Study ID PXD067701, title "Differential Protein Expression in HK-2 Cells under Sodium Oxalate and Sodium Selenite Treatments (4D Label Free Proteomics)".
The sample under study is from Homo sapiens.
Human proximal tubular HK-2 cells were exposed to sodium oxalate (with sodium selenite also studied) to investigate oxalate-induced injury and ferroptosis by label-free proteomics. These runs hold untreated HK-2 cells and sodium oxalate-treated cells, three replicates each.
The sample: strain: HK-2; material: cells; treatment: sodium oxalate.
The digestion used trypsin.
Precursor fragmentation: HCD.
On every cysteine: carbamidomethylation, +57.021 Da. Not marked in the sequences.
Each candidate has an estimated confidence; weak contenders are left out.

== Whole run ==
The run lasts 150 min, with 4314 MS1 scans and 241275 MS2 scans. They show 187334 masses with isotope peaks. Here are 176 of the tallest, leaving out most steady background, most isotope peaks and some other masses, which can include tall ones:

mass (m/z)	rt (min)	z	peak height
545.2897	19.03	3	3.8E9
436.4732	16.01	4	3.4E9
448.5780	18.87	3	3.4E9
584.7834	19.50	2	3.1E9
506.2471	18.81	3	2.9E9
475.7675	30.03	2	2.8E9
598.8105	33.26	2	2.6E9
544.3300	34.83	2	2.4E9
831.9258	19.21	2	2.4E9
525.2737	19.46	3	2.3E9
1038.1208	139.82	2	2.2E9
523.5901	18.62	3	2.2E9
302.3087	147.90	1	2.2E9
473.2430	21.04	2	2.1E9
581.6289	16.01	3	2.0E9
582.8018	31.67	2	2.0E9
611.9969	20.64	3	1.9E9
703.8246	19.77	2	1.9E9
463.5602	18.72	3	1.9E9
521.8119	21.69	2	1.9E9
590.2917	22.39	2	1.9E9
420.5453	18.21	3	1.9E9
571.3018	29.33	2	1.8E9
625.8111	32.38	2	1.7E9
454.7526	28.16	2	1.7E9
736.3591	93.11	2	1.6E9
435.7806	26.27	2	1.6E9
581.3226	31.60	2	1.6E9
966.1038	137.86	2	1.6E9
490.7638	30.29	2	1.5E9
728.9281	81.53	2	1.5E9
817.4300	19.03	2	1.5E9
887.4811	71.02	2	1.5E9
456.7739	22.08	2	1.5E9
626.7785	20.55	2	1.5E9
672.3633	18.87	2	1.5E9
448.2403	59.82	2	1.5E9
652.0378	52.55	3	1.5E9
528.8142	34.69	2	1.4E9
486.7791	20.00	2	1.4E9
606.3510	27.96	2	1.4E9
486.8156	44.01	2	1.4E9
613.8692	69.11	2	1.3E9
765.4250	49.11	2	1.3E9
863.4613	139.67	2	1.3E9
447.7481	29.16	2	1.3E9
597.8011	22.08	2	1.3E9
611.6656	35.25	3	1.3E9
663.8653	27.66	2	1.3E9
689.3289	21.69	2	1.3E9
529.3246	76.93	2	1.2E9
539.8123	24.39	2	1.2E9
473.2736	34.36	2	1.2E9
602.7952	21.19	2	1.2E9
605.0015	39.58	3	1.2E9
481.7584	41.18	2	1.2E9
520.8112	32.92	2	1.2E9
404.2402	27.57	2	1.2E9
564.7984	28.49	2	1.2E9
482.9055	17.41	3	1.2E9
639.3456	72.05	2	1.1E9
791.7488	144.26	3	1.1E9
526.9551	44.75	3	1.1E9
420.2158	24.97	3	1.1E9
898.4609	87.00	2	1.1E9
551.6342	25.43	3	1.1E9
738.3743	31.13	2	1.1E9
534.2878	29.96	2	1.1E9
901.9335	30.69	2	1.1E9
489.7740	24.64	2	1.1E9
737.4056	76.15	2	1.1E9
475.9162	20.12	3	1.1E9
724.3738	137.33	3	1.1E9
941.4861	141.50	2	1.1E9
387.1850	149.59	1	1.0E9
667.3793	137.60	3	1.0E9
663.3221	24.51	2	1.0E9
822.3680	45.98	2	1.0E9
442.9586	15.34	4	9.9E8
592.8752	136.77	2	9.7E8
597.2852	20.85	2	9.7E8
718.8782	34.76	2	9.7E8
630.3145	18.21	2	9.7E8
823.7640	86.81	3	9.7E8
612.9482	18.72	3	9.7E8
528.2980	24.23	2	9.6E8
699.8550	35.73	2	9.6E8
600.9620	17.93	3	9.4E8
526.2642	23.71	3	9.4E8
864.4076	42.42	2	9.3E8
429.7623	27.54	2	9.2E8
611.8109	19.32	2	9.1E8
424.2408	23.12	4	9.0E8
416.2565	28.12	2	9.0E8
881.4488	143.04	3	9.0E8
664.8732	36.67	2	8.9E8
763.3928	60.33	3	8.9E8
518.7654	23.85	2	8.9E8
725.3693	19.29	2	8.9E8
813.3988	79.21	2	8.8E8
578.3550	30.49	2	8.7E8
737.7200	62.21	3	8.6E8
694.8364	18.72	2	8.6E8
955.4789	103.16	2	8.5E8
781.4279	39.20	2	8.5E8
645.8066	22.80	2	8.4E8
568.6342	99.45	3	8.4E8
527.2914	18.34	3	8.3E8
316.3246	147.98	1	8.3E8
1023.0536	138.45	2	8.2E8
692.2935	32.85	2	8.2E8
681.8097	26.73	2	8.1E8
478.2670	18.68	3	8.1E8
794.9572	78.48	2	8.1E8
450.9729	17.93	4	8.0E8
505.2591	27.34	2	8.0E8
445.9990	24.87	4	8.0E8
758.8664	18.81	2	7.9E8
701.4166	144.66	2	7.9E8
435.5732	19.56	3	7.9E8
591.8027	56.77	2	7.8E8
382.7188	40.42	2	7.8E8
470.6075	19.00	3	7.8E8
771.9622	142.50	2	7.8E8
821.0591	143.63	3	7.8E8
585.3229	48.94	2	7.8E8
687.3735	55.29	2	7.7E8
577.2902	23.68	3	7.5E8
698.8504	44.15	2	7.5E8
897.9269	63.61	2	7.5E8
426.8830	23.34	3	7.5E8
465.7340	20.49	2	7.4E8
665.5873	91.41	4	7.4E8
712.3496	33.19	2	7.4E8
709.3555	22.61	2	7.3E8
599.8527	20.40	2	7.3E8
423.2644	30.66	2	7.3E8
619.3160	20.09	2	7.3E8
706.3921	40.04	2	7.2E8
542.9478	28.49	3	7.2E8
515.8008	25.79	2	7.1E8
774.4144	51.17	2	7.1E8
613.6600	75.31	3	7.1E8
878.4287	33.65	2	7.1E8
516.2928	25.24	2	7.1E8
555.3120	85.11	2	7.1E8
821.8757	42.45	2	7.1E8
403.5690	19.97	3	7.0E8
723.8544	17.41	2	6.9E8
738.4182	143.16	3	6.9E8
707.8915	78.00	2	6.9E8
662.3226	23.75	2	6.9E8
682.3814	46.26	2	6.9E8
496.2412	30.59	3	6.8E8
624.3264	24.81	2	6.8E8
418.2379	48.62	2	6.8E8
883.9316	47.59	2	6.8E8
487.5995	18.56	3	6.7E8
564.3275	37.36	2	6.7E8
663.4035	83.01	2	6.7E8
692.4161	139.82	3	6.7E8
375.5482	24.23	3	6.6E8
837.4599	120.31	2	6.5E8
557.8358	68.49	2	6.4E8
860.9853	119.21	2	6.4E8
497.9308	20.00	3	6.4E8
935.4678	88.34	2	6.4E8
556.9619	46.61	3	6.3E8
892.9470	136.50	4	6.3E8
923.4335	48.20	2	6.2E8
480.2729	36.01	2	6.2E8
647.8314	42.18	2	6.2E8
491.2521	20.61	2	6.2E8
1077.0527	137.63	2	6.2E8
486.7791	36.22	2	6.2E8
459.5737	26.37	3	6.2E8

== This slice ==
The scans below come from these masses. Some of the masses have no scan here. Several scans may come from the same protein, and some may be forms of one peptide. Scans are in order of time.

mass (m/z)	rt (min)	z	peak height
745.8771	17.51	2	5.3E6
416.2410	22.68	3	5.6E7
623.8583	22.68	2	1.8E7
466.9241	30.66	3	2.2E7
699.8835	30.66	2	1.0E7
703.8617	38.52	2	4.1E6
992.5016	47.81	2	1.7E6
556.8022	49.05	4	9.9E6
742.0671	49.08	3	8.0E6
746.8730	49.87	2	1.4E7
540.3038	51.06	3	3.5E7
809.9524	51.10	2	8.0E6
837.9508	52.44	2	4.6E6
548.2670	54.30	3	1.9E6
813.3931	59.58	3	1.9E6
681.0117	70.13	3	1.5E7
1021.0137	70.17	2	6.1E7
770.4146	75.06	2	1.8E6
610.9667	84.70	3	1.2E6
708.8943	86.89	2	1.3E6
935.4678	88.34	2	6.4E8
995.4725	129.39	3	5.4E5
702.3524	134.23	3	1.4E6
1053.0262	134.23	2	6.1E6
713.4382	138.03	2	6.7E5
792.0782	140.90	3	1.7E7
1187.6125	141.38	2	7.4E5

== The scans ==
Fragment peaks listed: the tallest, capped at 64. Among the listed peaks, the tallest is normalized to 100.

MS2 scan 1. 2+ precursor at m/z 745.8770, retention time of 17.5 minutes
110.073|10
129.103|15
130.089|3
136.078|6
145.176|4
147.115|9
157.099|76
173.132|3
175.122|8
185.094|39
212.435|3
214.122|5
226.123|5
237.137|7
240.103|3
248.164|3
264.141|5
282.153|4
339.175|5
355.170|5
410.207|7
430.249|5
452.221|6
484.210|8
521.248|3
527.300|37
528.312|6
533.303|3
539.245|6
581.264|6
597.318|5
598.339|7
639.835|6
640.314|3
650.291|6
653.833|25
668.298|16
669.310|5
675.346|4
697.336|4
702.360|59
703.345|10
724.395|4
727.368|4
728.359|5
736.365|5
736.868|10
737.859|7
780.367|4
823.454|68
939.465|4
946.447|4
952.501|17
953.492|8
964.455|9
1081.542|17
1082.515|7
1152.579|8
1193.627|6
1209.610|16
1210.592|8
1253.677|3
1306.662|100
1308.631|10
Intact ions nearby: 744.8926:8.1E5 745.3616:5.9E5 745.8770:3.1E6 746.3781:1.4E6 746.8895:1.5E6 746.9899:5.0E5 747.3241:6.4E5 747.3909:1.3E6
Marked peaks: 175.122 [y1]; 430.249 [y4]; 527.300 [y5]; 598.339 [y6]; 823.454 [y8]; 952.501 [y9]; 1081.542 [y10]; 1152.579 [y11]; 1209.610 [y12]; 1306.662 [y13]; 653.833 [y13²⁺]; 702.360 [y14²⁺]; 185.094 [b2]; 282.153 [b3]; 339.175 [b4]; 410.207 [b5]; 668.298 [b7]; 964.455 [b10]; 264.141 [b3-H2O]; 521.248 [b6-H2O]; 650.291 [b7-H2O]; 946.447 [b10-H2O]; 157.099 [a2]; 736.868 [p-H2O²⁺]; 226.123 [int(PQ)]; 452.221 [int(PPGAE)]; 484.210 [int(EEPQ)]; 581.264 [int(PPGAEE)]
Assignment: SPPGAEEPQAPPASR (confidence 99%)
Source protein: Reticulophagy regulator 3 (RETREG3, Q86VR2)

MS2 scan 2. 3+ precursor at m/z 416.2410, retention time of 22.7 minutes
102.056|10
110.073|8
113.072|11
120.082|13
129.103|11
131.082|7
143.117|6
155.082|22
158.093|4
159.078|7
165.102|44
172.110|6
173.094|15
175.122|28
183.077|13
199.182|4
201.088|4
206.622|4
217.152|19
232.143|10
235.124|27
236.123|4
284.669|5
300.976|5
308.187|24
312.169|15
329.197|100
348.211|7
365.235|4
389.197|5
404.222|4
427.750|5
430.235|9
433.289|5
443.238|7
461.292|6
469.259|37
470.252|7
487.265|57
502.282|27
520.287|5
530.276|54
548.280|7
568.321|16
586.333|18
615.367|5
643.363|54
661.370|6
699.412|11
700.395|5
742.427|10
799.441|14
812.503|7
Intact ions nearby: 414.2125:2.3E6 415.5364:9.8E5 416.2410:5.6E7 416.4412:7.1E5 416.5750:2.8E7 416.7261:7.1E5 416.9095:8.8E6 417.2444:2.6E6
Marked peaks: 175.122 [y1]; 232.143 [y2]; 329.197 [y3]; 165.102 [y3²⁺]; 430.235 [y4]; 487.265 [y5]; 586.333 [y6]; 699.412 [y7]; 812.503 [y8]; 201.088 [b2]; 548.280 [b5]; 661.370 [b6]; 158.093 [y1-NH3]; 312.169 [y3-NH3]; 206.622 [y4-H2O²⁺]; 469.259 [y5-H2O]; 568.321 [y6-H2O]; 284.669 [y6-H2O²⁺]; 183.077 [b2-H2O]; 530.276 [b5-H2O]; 643.363 [b6-H2O]; 742.427 [b7-H2O]; 799.441 [b8-H2O]; 102.056 [a1]; 173.094 [a2]; 520.287 [a5]; 131.082 [int(GT-CO)]; 155.082 [int(PG)]; 159.078 [int(GT)]; 461.292 [int(PHII)]; 110.073 [Imm-H]
Assignment: EAPHIIVGTPGR (confidence 99%)
Source protein: Eukaryotic initiation factor 4A-I (EIF4A1, P60842)

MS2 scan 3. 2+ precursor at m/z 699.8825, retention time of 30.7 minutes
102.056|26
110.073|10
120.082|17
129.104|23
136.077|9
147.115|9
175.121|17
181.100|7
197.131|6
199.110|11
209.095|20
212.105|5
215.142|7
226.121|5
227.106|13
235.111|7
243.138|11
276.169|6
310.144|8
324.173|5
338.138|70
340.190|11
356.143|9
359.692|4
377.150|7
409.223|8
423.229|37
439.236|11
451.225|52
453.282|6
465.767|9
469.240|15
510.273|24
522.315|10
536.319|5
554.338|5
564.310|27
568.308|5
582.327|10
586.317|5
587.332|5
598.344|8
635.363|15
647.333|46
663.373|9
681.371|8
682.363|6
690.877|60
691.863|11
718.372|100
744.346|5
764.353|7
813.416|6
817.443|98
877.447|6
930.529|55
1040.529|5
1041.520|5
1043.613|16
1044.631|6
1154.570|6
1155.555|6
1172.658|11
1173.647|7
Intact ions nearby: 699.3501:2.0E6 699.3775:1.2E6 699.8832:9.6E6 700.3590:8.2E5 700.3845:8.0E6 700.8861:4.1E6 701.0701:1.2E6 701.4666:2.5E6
Marked peaks: 175.121 [y1]; 276.169 [y2]; 439.236 [y3]; 510.273 [y4]; 647.333 [y5]; 718.372 [y6]; 359.692 [y6²⁺]; 817.443 [y7]; 409.223 [y7²⁺]; 930.529 [y8]; 465.767 [y8²⁺]; 1043.613 [y9]; 522.315 [y9²⁺]; 1172.658 [y10]; 635.363 [y11²⁺]; 227.106 [b2]; 469.240 [b4]; 582.327 [b5]; 209.095 [b2-H2O]; 338.138 [b3-H2O]; 451.225 [b4-H2O]; 564.310 [b5-H2O]; 663.373 [b6-H2O]; 102.056 [a1]; 199.110 [a2]; 690.877 [p-H2O²⁺]; 215.142 [int(EL-CO)]; 235.111 [int(AY)]; 243.138 [int(EL)]; 340.190 [int(PEL)]; 110.073 [Imm-H]; 136.077 [Imm-Y]
Assignment: EPELLVAHAYTR (confidence 99%)
Source protein: Heme oxygenase 2 (HMOX2, P30519) (or a close relative)

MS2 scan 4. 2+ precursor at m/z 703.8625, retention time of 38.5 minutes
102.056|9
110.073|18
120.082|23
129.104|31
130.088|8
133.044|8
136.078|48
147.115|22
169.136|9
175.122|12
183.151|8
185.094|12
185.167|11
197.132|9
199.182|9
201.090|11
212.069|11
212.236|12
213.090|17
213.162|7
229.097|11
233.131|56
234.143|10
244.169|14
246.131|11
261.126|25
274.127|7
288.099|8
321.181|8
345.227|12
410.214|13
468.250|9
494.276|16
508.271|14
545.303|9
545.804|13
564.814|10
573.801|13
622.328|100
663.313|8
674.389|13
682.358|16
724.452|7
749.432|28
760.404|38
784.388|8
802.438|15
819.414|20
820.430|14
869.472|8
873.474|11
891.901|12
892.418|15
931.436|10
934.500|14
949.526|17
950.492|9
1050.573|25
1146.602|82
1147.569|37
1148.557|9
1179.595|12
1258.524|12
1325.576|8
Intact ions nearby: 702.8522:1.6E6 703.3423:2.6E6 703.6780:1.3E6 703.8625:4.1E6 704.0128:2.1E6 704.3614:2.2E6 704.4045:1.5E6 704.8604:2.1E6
Marked peaks: 147.115 [y1]; 234.143 [y2]; 321.181 [y3]; 468.250 [y4]; 749.432 [y7]; 934.500 [y9]; 1146.602 [y11]; 573.801 [y11²⁺]; 622.328 [y12²⁺]; 261.126 [b2]; 129.104 [y1-H2O]; 130.088 [y1-NH3]; 233.131 [a2]; 185.094 [int(PD-CO)]; 213.090 [int(PD)]; 120.082 [Imm-F]; 136.078 [Imm-Y]
Assignment: YPPDNAPLAFSSK (confidence 99%)
Source protein: Isoform 2 of Splicing regulatory glutamine/lysine-rich protein 1 (SREK1, Q8WXA9-2)

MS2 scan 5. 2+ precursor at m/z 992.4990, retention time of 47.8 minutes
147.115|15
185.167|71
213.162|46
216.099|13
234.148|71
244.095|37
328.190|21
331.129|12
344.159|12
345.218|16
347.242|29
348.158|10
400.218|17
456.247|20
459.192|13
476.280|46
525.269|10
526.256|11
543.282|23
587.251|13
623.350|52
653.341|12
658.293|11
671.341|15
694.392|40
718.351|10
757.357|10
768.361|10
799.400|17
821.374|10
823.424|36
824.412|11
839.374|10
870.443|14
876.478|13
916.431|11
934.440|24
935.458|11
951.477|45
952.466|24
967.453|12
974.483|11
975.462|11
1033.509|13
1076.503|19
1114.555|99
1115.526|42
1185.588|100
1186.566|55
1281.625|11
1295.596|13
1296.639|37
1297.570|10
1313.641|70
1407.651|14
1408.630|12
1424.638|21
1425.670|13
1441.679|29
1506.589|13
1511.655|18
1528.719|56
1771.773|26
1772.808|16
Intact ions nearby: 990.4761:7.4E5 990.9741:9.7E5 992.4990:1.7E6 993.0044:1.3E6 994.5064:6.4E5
Marked peaks: 147.115 [y1]; 234.148 [y2]; 476.280 [y4]; 623.350 [y5]; 694.392 [y6]; 823.424 [y7]; 951.477 [y8]; 1114.555 [y9]; 1185.588 [y10]; 1313.641 [y11]; 1441.679 [y12]; 1528.719 [y13]; 213.162 [b2]; 328.190 [b3]; 456.247 [b4]; 543.282 [b5]; 671.341 [b6]; 799.400 [b7]; 870.443 [b8]; 1033.509 [b9]; 934.440 [y8-NH3]; 1296.639 [y11-NH3]; 525.269 [b5-H2O]; 526.256 [b5-NH3]; 653.341 [b6-H2O]; 185.167 [a2]; 216.099 [int(QS)]; 244.095 [int(DQ)]; 331.129 [int(DQS)]; 344.159 [int(QSQ)]; 348.158 [int(EAF)]
Assignment: IVDQSQQAYQEAFEISK (confidence 99%)
Source protein: 14-3-3 protein zeta/delta (YWHAZ, P63104)

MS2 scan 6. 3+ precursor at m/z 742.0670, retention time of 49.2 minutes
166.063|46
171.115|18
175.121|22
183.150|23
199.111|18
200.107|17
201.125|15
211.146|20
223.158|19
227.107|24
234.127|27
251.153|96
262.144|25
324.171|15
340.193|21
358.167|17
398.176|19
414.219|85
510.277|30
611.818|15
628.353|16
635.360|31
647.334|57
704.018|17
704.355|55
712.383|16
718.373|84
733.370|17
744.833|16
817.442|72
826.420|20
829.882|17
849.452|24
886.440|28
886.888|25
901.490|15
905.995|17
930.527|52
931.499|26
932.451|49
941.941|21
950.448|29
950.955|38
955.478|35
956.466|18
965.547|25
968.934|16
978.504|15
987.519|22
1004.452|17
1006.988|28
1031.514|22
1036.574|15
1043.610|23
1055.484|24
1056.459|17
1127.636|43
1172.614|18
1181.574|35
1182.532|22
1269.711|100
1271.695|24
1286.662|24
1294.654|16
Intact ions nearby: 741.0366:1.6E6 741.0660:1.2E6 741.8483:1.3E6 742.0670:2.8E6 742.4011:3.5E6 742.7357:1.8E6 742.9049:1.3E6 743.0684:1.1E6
Relative to scan 3, this peptide measures about 825.43 Da heavier. Shared peaks include that scan's y1, y4, y5, y6, y7, y8, y9 and y11²⁺. Shifted by that mass: that scan's b4 to 1294.654 (b11 here).
Marked peaks: 175.121 [y1]; 510.277 [y4]; 647.334 [y5]; 324.171 [y5²⁺]; 718.373 [y6]; 817.442 [y7]; 930.527 [y8]; 1043.610 [y9]; 1269.711 [y11]; 635.360 [y11²⁺]; 905.995 [y16²⁺]; 987.519 [y17²⁺]; 251.153 [b2]; 414.219 [b3]; 712.383 [b6]; 955.478 [b8]; 1181.574 [b10]; 1294.654 [b11]; 849.452 [b15-NH3²⁺]; 223.158 [a2]; 171.115 [int(IG)]; 199.111 [int(EP-CO)]; 227.107 [int(EP)]; 340.193 [int(PEL)]
Assignment: IHYIGQNEPELLVAHAYTR (confidence 99%)
Source protein: Heme oxygenase 2 (HMOX2, P30519)

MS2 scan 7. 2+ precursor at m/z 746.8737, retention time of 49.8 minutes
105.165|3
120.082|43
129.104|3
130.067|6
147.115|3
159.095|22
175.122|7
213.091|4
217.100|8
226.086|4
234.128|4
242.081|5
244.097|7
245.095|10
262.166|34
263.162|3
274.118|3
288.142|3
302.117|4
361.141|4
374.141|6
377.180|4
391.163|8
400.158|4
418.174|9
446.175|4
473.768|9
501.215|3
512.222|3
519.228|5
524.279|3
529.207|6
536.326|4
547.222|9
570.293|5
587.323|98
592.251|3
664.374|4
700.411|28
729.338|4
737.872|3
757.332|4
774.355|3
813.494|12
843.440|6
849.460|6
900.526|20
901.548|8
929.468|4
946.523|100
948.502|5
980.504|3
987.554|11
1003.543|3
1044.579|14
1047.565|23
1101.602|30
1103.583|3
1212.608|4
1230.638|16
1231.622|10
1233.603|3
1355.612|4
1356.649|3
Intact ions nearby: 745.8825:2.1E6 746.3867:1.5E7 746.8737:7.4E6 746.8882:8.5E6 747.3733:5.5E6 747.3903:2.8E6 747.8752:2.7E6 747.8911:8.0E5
Marked peaks: 175.122 [y1]; 536.326 [y4]; 664.374 [y5]; 849.460 [y7]; 946.523 [y8]; 473.768 [y8²⁺]; 1047.565 [y9]; 524.279 [y9²⁺]; 446.175 [b4]; 547.222 [b5]; 929.468 [y8-NH3]; 242.081 [b3-H2O]; 529.207 [b5-H2O]; 418.174 [a4]; 519.228 [a5]; 737.872 [p-H2O²⁺]; 120.082 [Imm-F]; 159.095 [Imm-W]
Assignment: GSDWTPNAQFITR (confidence 99%)
Source protein: Methionine--tRNA ligase, cytoplasmic (MARS1, P56192)

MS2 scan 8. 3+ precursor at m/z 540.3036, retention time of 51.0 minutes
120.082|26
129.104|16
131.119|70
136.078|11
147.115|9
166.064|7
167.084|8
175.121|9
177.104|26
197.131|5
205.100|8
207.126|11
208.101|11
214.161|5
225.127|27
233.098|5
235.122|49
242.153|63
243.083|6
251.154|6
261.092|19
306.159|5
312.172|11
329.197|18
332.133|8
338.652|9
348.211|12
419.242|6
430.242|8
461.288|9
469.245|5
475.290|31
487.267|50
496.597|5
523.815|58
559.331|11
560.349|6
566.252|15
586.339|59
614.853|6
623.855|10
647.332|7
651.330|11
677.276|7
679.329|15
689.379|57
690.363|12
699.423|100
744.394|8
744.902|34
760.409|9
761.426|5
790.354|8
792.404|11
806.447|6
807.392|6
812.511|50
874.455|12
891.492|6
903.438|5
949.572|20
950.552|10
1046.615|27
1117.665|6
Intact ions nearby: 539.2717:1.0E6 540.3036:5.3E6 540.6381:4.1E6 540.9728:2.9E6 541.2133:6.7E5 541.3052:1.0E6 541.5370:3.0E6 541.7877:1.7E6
Relative to scan 2, the neutral mass is about 372.19 Da heavier. The peaks in common include scan 2's y1, y3, y4, y5, y6, y7 and y8.
Marked peaks: 175.121 [y1]; 329.197 [y3]; 430.242 [y4]; 487.267 [y5]; 586.339 [y6]; 699.423 [y7]; 812.511 [y8]; 949.572 [y9]; 475.290 [y9²⁺]; 1046.615 [y10]; 523.815 [y10²⁺]; 1117.665 [y11]; 559.331 [y11²⁺]; 623.855 [y12²⁺]; 689.379 [y13²⁺]; 242.153 [b2]; 807.392 [b7]; 312.172 [y3-NH3]; 614.853 [y12-H2O²⁺]; 744.394 [y14-H2O²⁺]; 744.902 [y14-NH3²⁺]; 225.127 [b2-NH3]; 214.161 [a2]; 207.126 [int(PH-CO)]; 233.098 [int(ME-CO)]; 235.122 [int(PH)]; 243.083 [int(ME-H2O)]; 251.154 [int(HI)]; 261.092 [int(ME)]; 306.159 [int(APH)]; 332.133 [int(MEA)]; 419.242 [int(APHI)]
Assignment: LQMEAPHIIVGTPGR (confidence 99%)
Source protein: Eukaryotic initiation factor 4A-I (EIF4A1, P60842)

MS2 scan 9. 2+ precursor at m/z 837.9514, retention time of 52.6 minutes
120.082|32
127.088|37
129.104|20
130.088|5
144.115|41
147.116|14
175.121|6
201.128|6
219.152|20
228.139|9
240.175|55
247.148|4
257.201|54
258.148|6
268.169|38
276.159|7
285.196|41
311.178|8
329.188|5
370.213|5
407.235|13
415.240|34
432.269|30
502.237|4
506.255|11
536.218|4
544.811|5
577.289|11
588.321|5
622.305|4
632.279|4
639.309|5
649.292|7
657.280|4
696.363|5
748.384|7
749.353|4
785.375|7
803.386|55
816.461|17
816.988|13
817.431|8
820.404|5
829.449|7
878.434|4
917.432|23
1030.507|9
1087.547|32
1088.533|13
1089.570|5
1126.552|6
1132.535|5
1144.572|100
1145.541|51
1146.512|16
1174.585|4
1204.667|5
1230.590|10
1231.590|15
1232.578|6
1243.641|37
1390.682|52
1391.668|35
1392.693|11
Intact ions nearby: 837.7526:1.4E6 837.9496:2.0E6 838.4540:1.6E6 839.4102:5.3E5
Marked peaks: 147.116 [y1]; 276.159 [y2]; 506.255 [y4]; 577.289 [y5]; 803.386 [y7]; 917.432 [y8]; 1030.507 [y9]; 1087.547 [y10]; 1144.572 [y11]; 1243.641 [y12]; 622.305 [y12²⁺]; 1390.682 [y13]; 285.196 [b2]; 432.269 [b3]; 129.104 [y1-H2O]; 130.088 [y1-NH3]; 258.148 [y2-H2O]; 785.375 [y7-H2O]; 1126.552 [y11-H2O]; 268.169 [b2-NH3]; 415.240 [b3-NH3]; 144.115 [a1]; 257.201 [a2]; 829.449 [p-NH3²⁺]; 219.152 [int(FV-CO)]; 228.139 [int(LN)]; 247.148 [int(FV)]; 657.280 [int(PEATEE)]; 120.082 [Imm-F]
Assignment: K[Carbamyl]IFVGGLNPEATEEK (confidence 90%)
Source protein: Isoform 2 of Heterogeneous nuclear ribonucleoprotein A/B (HNRNPAB, Q99729-2) (or a close relative)

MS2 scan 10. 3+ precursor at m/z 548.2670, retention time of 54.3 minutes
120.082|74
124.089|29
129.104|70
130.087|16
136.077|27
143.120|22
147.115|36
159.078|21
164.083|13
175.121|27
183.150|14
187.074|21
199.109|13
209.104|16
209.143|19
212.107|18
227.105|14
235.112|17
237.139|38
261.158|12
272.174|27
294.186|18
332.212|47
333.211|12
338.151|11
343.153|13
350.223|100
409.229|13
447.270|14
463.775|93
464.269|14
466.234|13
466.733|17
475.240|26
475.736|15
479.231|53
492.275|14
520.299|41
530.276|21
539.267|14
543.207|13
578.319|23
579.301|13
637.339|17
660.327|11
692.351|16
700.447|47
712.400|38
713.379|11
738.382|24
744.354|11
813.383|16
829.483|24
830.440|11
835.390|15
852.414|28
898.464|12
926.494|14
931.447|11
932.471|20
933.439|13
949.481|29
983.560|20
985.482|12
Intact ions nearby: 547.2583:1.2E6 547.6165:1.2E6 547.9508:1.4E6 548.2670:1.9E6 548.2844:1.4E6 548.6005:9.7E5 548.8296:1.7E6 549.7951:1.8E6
Marked peaks: 175.121 [y1]; 272.174 [y2]; 409.229 [y3]; 712.400 [y6]; 898.464 [y7]; 985.482 [y8]; 187.074 [b2]; 159.078 [a2]; 120.082 [Imm-F]
Assignment: DALDNESWGFVHPR (confidence 80%)
Source protein: Reticulophagy regulator 3 (RETREG3, Q86VR2), if the peptide is right

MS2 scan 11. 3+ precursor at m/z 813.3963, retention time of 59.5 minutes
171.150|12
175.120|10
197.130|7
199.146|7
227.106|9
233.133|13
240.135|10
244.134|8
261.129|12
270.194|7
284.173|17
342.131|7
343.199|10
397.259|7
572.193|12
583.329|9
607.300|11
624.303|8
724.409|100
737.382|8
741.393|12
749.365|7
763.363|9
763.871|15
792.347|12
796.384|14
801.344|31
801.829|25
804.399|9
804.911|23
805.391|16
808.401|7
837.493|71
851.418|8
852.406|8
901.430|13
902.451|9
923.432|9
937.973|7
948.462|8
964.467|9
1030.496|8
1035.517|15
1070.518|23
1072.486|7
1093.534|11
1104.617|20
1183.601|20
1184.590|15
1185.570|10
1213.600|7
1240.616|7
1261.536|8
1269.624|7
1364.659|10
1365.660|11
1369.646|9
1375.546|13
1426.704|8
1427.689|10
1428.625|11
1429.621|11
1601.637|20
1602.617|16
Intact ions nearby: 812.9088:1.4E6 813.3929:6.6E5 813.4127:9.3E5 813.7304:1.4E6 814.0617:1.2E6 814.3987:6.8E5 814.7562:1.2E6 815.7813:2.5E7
Marked peaks: 284.173 [y2]; 397.259 [y3]; 583.329 [y4]; 741.393 [y6]; 901.430 [y7]; 1030.496 [y8]; 1375.546 [y11]; 1601.637 [y13]; 801.344 [y13²⁺]; 270.194 [b2]; 724.409 [b6]; 837.493 [b7]; 175.120 [b3-H2O²⁺]; 342.131 [int(PED)]
Assignment: RIPLEDIPEDDDECSAWLHK (confidence 99%)
Source protein: 1-acyl-sn-glycerol-3-phosphate acyltransferase delta (AGPAT4, Q9NRZ5)

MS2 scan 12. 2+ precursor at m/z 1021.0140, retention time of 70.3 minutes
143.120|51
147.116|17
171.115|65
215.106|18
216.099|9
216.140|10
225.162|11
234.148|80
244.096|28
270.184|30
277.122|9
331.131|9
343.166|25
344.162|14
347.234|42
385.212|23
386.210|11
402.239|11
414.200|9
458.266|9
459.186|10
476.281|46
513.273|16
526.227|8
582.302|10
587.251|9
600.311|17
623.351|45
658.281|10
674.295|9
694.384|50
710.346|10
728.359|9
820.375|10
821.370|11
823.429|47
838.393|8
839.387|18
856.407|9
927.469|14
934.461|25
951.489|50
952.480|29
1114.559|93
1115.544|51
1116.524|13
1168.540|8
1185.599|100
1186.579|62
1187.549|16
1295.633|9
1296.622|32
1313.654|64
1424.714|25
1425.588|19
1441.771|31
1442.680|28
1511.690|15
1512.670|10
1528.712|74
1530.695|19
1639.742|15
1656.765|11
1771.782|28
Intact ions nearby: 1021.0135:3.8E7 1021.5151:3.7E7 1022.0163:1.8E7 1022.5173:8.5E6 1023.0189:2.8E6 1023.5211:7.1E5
Relative to scan 5, the neutral mass is about 57.03 Da heavier. Recurring here: that scan's y5, y6, y7, y8, y9, y10, y11 and y13. Moved by the same mass: scan 5's b2 to 270.184 (b3 here), b3 to 385.212 (b4 here), b4 to 513.273 (b5 here), b5 to 600.311 (b6 here), b6 to 728.359 (b7 here).
Marked peaks: 147.116 [y1]; 234.148 [y2]; 347.234 [y3]; 476.281 [y4]; 623.351 [y5]; 694.384 [y6]; 823.429 [y7]; 951.489 [y8]; 1114.559 [y9]; 1185.599 [y10]; 1313.654 [y11]; 1528.712 [y13]; 1656.765 [y14]; 1771.782 [y15]; 171.115 [b2]; 270.184 [b3]; 385.212 [b4]; 513.273 [b5]; 600.311 [b6]; 728.359 [b7]; 856.407 [b8]; 927.469 [b9]; 216.140 [y2-H2O]; 458.266 [y4-H2O]; 934.461 [y8-NH3]; 1168.540 [y10-NH3]; 1295.633 [y11-H2O]; 1296.622 [y11-NH3]; 1511.690 [y13-NH3]; 1639.742 [y14-NH3]; 820.375 [y14-NH3²⁺]; 582.302 [b6-H2O]; 710.346 [b7-H2O]; 838.393 [b8-H2O]; 839.387 [b8-NH3]; 143.120 [a2]; 215.106 [int(VD)]; 216.099 [int(QS)]; 244.096 [int(DQ)]; 277.122 [int(FE)]; 331.131 [int(DQS)]; 343.166 [int(VDQ)]; 344.162 [int(QSQ)]; 459.186 [int(DQSQ)]
Assignment: GIVDQSQQAYQEAFEISK (confidence 99%)
Source protein: 14-3-3 protein zeta/delta (YWHAZ, P63104)

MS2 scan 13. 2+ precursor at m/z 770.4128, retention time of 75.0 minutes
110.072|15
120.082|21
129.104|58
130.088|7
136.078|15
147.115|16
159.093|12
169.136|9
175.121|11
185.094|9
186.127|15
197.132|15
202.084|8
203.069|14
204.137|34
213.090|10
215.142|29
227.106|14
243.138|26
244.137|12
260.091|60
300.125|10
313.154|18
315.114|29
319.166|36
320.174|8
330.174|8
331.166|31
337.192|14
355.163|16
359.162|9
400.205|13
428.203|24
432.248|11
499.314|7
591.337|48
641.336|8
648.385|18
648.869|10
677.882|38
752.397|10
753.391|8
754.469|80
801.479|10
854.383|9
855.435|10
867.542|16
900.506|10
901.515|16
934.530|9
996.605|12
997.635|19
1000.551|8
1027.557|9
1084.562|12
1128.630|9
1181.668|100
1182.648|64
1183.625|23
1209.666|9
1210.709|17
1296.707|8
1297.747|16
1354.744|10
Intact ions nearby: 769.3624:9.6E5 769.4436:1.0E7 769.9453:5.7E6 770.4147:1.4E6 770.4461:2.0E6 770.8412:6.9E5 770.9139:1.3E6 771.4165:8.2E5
Marked peaks: 175.121 [y1]; 754.469 [y8]; 867.542 [y9]; 1181.668 [y12]; 591.337 [y12²⁺]; 203.069 [b2]; 260.091 [b3]; 359.162 [b4]; 331.166 [a4]; 315.114 [int(PGC)]; 428.203 [int(PGCL)]
Assignment: SDGVPGCLPVLAAAGR (confidence 90%)
Source protein: Methionine--tRNA ligase, cytoplasmic (MARS1, P56192)

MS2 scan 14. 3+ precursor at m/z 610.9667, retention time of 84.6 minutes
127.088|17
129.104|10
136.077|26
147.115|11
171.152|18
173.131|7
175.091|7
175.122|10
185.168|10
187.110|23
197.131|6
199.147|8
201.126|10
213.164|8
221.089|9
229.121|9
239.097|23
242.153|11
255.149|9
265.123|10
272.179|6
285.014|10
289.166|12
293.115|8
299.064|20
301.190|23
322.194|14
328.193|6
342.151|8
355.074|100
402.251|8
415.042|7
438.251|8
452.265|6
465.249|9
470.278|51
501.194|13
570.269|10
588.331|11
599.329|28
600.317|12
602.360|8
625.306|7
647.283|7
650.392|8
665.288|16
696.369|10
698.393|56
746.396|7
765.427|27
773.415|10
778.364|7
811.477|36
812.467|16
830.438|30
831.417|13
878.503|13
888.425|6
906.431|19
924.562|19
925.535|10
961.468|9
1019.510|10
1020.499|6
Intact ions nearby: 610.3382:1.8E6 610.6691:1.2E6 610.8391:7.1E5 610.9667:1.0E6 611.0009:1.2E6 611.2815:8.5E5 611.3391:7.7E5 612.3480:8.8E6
Marked peaks: 175.122 [y1]; 289.166 [y3]; 402.251 [y4]; 588.331 [y5]; 773.415 [y7]; 830.438 [y8]; 961.468 [y9]; 501.194 [b5]
Assignment: DAENAIQQMGGQWLGGR (confidence 90%)
Source protein: Cytotoxic granule associated RNA binding protein TIA1 (TIA1, P31483)

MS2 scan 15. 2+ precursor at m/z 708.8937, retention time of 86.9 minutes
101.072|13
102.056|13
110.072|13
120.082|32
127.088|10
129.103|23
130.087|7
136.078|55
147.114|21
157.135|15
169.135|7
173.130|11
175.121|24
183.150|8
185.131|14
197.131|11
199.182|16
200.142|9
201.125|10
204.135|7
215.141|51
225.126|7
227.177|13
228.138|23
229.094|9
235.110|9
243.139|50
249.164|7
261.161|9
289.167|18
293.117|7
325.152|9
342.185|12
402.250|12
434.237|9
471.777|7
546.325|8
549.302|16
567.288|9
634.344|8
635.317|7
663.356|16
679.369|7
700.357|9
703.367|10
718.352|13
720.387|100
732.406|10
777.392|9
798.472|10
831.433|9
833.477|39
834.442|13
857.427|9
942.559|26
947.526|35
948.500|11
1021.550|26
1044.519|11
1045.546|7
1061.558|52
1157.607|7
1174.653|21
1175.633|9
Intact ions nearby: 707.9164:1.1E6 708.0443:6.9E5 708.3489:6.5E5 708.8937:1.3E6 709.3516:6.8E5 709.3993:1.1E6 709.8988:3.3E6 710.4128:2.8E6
Marked peaks: 175.121 [y1]; 289.167 [y2]; 402.250 [y3]; 663.356 [y5]; 720.387 [y6]; 833.477 [y7]; 947.526 [y8]; 1061.558 [y9]; 1174.653 [y10]; 243.139 [b2]; 703.367 [y6-NH3]; 1044.519 [y9-NH3]; 1157.607 [y10-NH3]; 225.126 [b2-H2O]; 567.288 [b5-NH3]; 679.369 [b6-H2O]; 102.056 [a1]; 215.141 [a2]; 700.357 [p-NH3²⁺]; 199.182 [int(LL-CO)]; 200.142 [int(LN-CO)]; 227.177 [int(LL)]; 228.138 [int(LN)]; 229.094 [int(NN)]; 261.161 [int(FI)]; 120.082 [Imm-F]
Assignment: ELLNNLGNFINR (confidence 99%)
Source protein: Methionine--tRNA ligase, cytoplasmic (MARS1, P56192)

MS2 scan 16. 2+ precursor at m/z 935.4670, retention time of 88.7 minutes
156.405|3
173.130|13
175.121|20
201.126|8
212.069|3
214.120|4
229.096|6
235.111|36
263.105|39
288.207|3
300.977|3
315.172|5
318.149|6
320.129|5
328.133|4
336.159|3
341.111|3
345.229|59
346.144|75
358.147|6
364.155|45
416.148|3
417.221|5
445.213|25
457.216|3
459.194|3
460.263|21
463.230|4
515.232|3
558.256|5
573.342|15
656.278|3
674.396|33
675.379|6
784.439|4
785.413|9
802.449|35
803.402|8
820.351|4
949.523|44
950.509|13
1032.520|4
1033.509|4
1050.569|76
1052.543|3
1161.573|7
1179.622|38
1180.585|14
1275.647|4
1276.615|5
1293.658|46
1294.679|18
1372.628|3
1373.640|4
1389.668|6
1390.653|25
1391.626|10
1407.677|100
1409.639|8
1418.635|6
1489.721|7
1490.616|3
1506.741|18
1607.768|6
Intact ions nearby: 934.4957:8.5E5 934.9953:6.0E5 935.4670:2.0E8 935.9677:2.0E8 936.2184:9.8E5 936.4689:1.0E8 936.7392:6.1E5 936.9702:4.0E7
Marked peaks: -
Assignment: no confident match

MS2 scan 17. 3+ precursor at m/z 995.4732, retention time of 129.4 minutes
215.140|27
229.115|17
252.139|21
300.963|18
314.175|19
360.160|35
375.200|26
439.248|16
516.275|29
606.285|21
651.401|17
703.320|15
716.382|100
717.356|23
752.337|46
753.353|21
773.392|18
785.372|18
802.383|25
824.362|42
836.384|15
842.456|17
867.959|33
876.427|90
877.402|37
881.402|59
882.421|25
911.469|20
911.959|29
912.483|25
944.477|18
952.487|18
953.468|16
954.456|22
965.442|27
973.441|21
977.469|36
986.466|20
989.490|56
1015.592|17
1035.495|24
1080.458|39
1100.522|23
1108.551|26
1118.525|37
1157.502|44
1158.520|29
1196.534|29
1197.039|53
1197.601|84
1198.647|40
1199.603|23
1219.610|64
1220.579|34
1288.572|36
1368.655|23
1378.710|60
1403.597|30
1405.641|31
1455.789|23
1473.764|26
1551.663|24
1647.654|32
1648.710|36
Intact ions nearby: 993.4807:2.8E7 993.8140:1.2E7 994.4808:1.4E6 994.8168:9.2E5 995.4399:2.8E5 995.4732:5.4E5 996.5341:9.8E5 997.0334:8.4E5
Marked peaks: 375.200 [y3]; 716.382 [y6]; 989.490 [y8]; 1118.525 [y9]; 1405.641 [y11]; 703.320 [b6]; 802.383 [b7]; 965.442 [b8]; 1080.458 [b9]; 1100.522 [y9-H2O]; 1197.039 [y20-H2O²⁺]
Assignment: VLNSCEVYDPATETWTELCPMIEAR (confidence 90%)
Source protein: Kelch-like protein 7 (KLHL7, Q8IXQ5)

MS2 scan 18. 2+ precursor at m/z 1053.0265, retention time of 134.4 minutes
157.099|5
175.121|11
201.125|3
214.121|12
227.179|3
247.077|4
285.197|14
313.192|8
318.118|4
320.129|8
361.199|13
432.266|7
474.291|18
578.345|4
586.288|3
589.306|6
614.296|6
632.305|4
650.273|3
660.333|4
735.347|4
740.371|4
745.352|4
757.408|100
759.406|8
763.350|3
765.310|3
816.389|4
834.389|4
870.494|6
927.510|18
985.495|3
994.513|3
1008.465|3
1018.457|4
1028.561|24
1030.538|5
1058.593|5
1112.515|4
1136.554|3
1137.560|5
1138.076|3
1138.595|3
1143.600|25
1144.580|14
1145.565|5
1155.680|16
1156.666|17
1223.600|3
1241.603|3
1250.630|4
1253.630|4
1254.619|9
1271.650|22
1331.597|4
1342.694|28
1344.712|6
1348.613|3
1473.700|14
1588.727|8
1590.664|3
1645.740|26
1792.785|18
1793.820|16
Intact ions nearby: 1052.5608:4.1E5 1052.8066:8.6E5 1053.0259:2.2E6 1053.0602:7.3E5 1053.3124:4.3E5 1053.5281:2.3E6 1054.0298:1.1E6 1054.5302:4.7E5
Marked peaks: 175.121 [y1]; 361.199 [y2]; 474.291 [y3]; 589.306 [y4]; 757.408 [y6]; 870.494 [y7]; 927.510 [y8]; 1028.561 [y9]; 1143.600 [y10]; 1271.650 [y11]; 1342.694 [y12]; 1473.700 [y13]; 1588.727 [y14]; 1645.740 [y15]; 157.099 [b2]; 214.121 [b3]; 313.192 [b4]; 632.305 [b7]; 763.350 [b8]; 834.389 [b9]; 1348.613 [b14]; 740.371 [y6-NH3]; 1253.630 [y11-H2O]; 1254.619 [y11-NH3]; 614.296 [b7-H2O]; 745.352 [b8-H2O]; 816.389 [b9-H2O]; 1331.597 [b14-NH3]; 285.197 [a4]; 247.077 [int(DM)]; 320.129 [int(FGD)]
Assignment: GVGVFGDMAQDTGIPADIWR (confidence 99%)
Source protein: Methionine--tRNA ligase, cytoplasmic (MARS1, P56192)

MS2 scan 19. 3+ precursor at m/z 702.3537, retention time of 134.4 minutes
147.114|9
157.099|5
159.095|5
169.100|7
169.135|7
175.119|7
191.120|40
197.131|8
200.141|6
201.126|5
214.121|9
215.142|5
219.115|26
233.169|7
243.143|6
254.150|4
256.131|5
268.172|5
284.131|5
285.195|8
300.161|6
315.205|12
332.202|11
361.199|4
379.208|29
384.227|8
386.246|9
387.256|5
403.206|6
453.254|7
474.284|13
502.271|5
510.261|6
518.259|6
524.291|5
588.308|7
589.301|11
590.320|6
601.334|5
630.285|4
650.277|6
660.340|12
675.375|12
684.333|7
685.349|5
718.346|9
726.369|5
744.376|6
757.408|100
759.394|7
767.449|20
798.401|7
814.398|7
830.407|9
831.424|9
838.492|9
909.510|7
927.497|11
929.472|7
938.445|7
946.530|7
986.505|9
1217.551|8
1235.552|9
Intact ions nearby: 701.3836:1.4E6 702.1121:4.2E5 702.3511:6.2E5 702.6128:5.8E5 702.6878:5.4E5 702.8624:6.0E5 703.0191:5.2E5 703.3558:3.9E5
Same neutral mass as scan 18, in a different charge state and at about the same time. The peaks in common include that scan's b2, b3, y1, y2, y3, y4, y6 and y8.
Marked peaks: 175.119 [y1]; 361.199 [y2]; 474.284 [y3]; 589.301 [y4]; 660.340 [y5]; 757.408 [y6]; 379.208 [y6²⁺]; 927.497 [y8]; 157.099 [b2]; 214.121 [b3]; 1235.552 [b13]; 909.510 [y8-H2O]
Assignment: GVGVFGDMAQDTGIPADIWR (confidence 99%)
Source protein: Methionine--tRNA ligase, cytoplasmic (MARS1, P56192)

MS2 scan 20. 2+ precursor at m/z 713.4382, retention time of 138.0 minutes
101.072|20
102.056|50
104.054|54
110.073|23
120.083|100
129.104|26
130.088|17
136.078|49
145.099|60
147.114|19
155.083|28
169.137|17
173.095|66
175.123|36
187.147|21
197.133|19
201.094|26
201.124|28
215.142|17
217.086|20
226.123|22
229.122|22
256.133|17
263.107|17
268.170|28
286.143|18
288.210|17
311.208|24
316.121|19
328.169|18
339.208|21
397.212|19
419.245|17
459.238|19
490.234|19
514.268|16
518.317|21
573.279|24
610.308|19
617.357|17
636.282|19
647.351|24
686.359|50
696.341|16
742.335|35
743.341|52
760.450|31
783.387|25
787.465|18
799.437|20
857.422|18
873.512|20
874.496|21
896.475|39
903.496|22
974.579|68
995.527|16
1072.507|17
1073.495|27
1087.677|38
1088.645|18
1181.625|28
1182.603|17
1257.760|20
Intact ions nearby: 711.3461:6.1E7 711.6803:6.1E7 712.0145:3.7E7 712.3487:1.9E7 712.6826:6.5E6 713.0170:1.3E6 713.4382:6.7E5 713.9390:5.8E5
Marked peaks: 175.123 [y1]; 419.245 [y3]; 518.317 [y4]; 760.450 [y6]; 974.579 [y8]; 1087.677 [y9]; 1257.760 [y11]; 226.123 [b3]; 339.208 [b4]; 102.056 [Imm-E]; 120.083 [Imm-F]
Assignment: APGLITLEIVPFR (confidence 95%)
Source protein: Bifunctional 3'-phosphoadenosine 5'-phosphosulfate synthase 1 (PAPSS1, O43252)

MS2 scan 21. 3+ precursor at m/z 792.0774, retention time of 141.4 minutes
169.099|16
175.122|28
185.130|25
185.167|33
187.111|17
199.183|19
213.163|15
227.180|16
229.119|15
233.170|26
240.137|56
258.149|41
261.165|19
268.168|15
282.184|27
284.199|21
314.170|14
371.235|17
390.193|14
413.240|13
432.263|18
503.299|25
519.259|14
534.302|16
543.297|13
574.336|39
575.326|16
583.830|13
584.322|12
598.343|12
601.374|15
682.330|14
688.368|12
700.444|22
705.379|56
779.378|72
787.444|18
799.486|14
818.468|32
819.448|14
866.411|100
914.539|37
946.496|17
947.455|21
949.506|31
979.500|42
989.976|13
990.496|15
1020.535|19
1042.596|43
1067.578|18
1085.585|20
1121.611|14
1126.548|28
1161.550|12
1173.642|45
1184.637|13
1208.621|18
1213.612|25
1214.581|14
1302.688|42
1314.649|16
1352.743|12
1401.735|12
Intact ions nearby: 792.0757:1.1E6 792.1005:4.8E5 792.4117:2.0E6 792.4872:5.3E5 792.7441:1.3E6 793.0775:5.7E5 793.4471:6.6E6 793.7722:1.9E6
Marked peaks: 175.122 [y1]; 519.259 [y4]; 682.330 [y5]; 779.378 [y6]; 390.193 [y6²⁺]; 866.411 [y7]; 979.500 [y8]; 1314.649 [y11]; 261.165 [b2]; 688.368 [b7]; 787.444 [b8]; 233.170 [a2]
Assignment: LFADAGLVCITSFISPYTQDR (confidence 99%)
Source protein: Bifunctional 3'-phosphoadenosine 5'-phosphosulfate synthase 1 (PAPSS1, O43252)

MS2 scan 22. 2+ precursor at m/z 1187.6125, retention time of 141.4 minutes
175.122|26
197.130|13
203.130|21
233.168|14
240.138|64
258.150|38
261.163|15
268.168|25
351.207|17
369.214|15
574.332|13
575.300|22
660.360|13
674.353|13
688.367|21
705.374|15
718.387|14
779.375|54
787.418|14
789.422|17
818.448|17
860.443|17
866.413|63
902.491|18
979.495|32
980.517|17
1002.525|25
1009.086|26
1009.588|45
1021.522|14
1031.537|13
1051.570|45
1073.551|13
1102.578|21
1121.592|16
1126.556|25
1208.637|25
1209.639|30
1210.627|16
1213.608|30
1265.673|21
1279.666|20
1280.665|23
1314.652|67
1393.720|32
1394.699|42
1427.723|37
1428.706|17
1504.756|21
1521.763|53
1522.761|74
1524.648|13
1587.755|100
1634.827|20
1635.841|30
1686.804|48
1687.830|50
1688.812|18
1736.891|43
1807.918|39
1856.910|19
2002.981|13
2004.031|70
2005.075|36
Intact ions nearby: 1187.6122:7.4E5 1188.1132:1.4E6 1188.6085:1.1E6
The same neutral mass as scan 21, at another charge and at about the same time. Recurring here: scan 21's b2, b7, y1, y6, y7, y8 and y11.
Marked peaks: 175.122 [y1]; 779.375 [y6]; 866.413 [y7]; 979.495 [y8]; 1126.556 [y9]; 1213.608 [y10]; 1314.652 [y11]; 1427.723 [y12]; 1587.755 [y13]; 1686.804 [y14]; 1856.910 [y16]; 261.163 [b2]; 688.367 [b7]; 705.374 [y12-H2O²⁺]; 233.168 [a2]
Assignment: LFADAGLVCITSFISPYTQDR (confidence 99%)
Source protein: Bifunctional 3'-phosphoadenosine 5'-phosphosulfate synthase 1 (PAPSS1, O43252)

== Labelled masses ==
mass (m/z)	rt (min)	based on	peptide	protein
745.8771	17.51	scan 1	SPPGAEEPQAPPASR	RETREG3
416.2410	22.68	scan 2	EAPHIIVGTPGR	EIF4A1
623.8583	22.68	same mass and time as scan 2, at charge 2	EAPHIIVGTPGR	EIF4A1
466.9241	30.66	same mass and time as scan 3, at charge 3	EPELLVAHAYTR	HMOX2 (or a close relative)
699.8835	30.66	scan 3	EPELLVAHAYTR	HMOX2 (or a close relative)
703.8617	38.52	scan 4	YPPDNAPLAFSSK	SREK1
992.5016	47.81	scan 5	IVDQSQQAYQEAFEISK	YWHAZ
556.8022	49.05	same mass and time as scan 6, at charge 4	IHYIGQNEPELLVAHAYTR	HMOX2
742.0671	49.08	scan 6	IHYIGQNEPELLVAHAYTR	HMOX2
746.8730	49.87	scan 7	GSDWTPNAQFITR	MARS1
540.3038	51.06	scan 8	LQMEAPHIIVGTPGR	EIF4A1
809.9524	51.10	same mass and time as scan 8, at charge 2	LQMEAPHIIVGTPGR	EIF4A1
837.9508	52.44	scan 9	K[Carbamyl]IFVGGLNPEATEEK	HNRNPAB (or a close relative)
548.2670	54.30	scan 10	DALDNESWGFVHPR (uncertain)	RETREG3, if the peptide is right
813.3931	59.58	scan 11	RIPLEDIPEDDDECSAWLHK	AGPAT4
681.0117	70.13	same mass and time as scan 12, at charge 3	GIVDQSQQAYQEAFEISK	YWHAZ
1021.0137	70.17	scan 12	GIVDQSQQAYQEAFEISK	YWHAZ
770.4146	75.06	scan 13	SDGVPGCLPVLAAAGR	MARS1
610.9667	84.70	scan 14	DAENAIQQMGGQWLGGR	TIA1
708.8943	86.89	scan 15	ELLNNLGNFINR	MARS1
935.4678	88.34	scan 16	no label	-
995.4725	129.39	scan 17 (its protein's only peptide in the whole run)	VLNSCEVYDPATETWTELCPMIEAR	KLHL7 (rests on one peptide)
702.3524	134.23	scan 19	GVGVFGDMAQDTGIPADIWR	MARS1
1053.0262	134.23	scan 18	GVGVFGDMAQDTGIPADIWR	MARS1
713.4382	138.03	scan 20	APGLITLEIVPFR	PAPSS1
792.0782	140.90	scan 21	LFADAGLVCITSFISPYTQDR	PAPSS1
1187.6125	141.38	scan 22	LFADAGLVCITSFISPYTQDR	PAPSS1

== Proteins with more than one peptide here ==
- Scans 2 and 8: 2 peptides of Eukaryotic initiation factor 4A-I (EIF4A1, P60842). These scans cover residues 147-161 of its 406 residues.
- Scans 3 and 6: 2 peptides of Heme oxygenase 2 (HMOX2, P30519). These scans cover residues 138-156 of its 316 residues. 1 of the peptides could also come from a close relative.
- Scans 5 and 12: 2 peptides of 14-3-3 protein zeta/delta (YWHAZ, P63104). These scans cover residues 140-157 of its 245 residues.
- Scans 7, 13, 15, 18 and 19: 4 peptides of Methionine--tRNA ligase, cytoplasmic (MARS1, P56192). These scans cover residues 6-21, 471-483, 599-618 and 645-656 of its 900 residues.
- Scans 20, 21 and 22: 2 peptides of Bifunctional 3'-phosphoadenosine 5'-phosphosulfate synthase 1 (PAPSS1, O43252). These scans cover residues 119-139 and 549-561 of its 624 residues.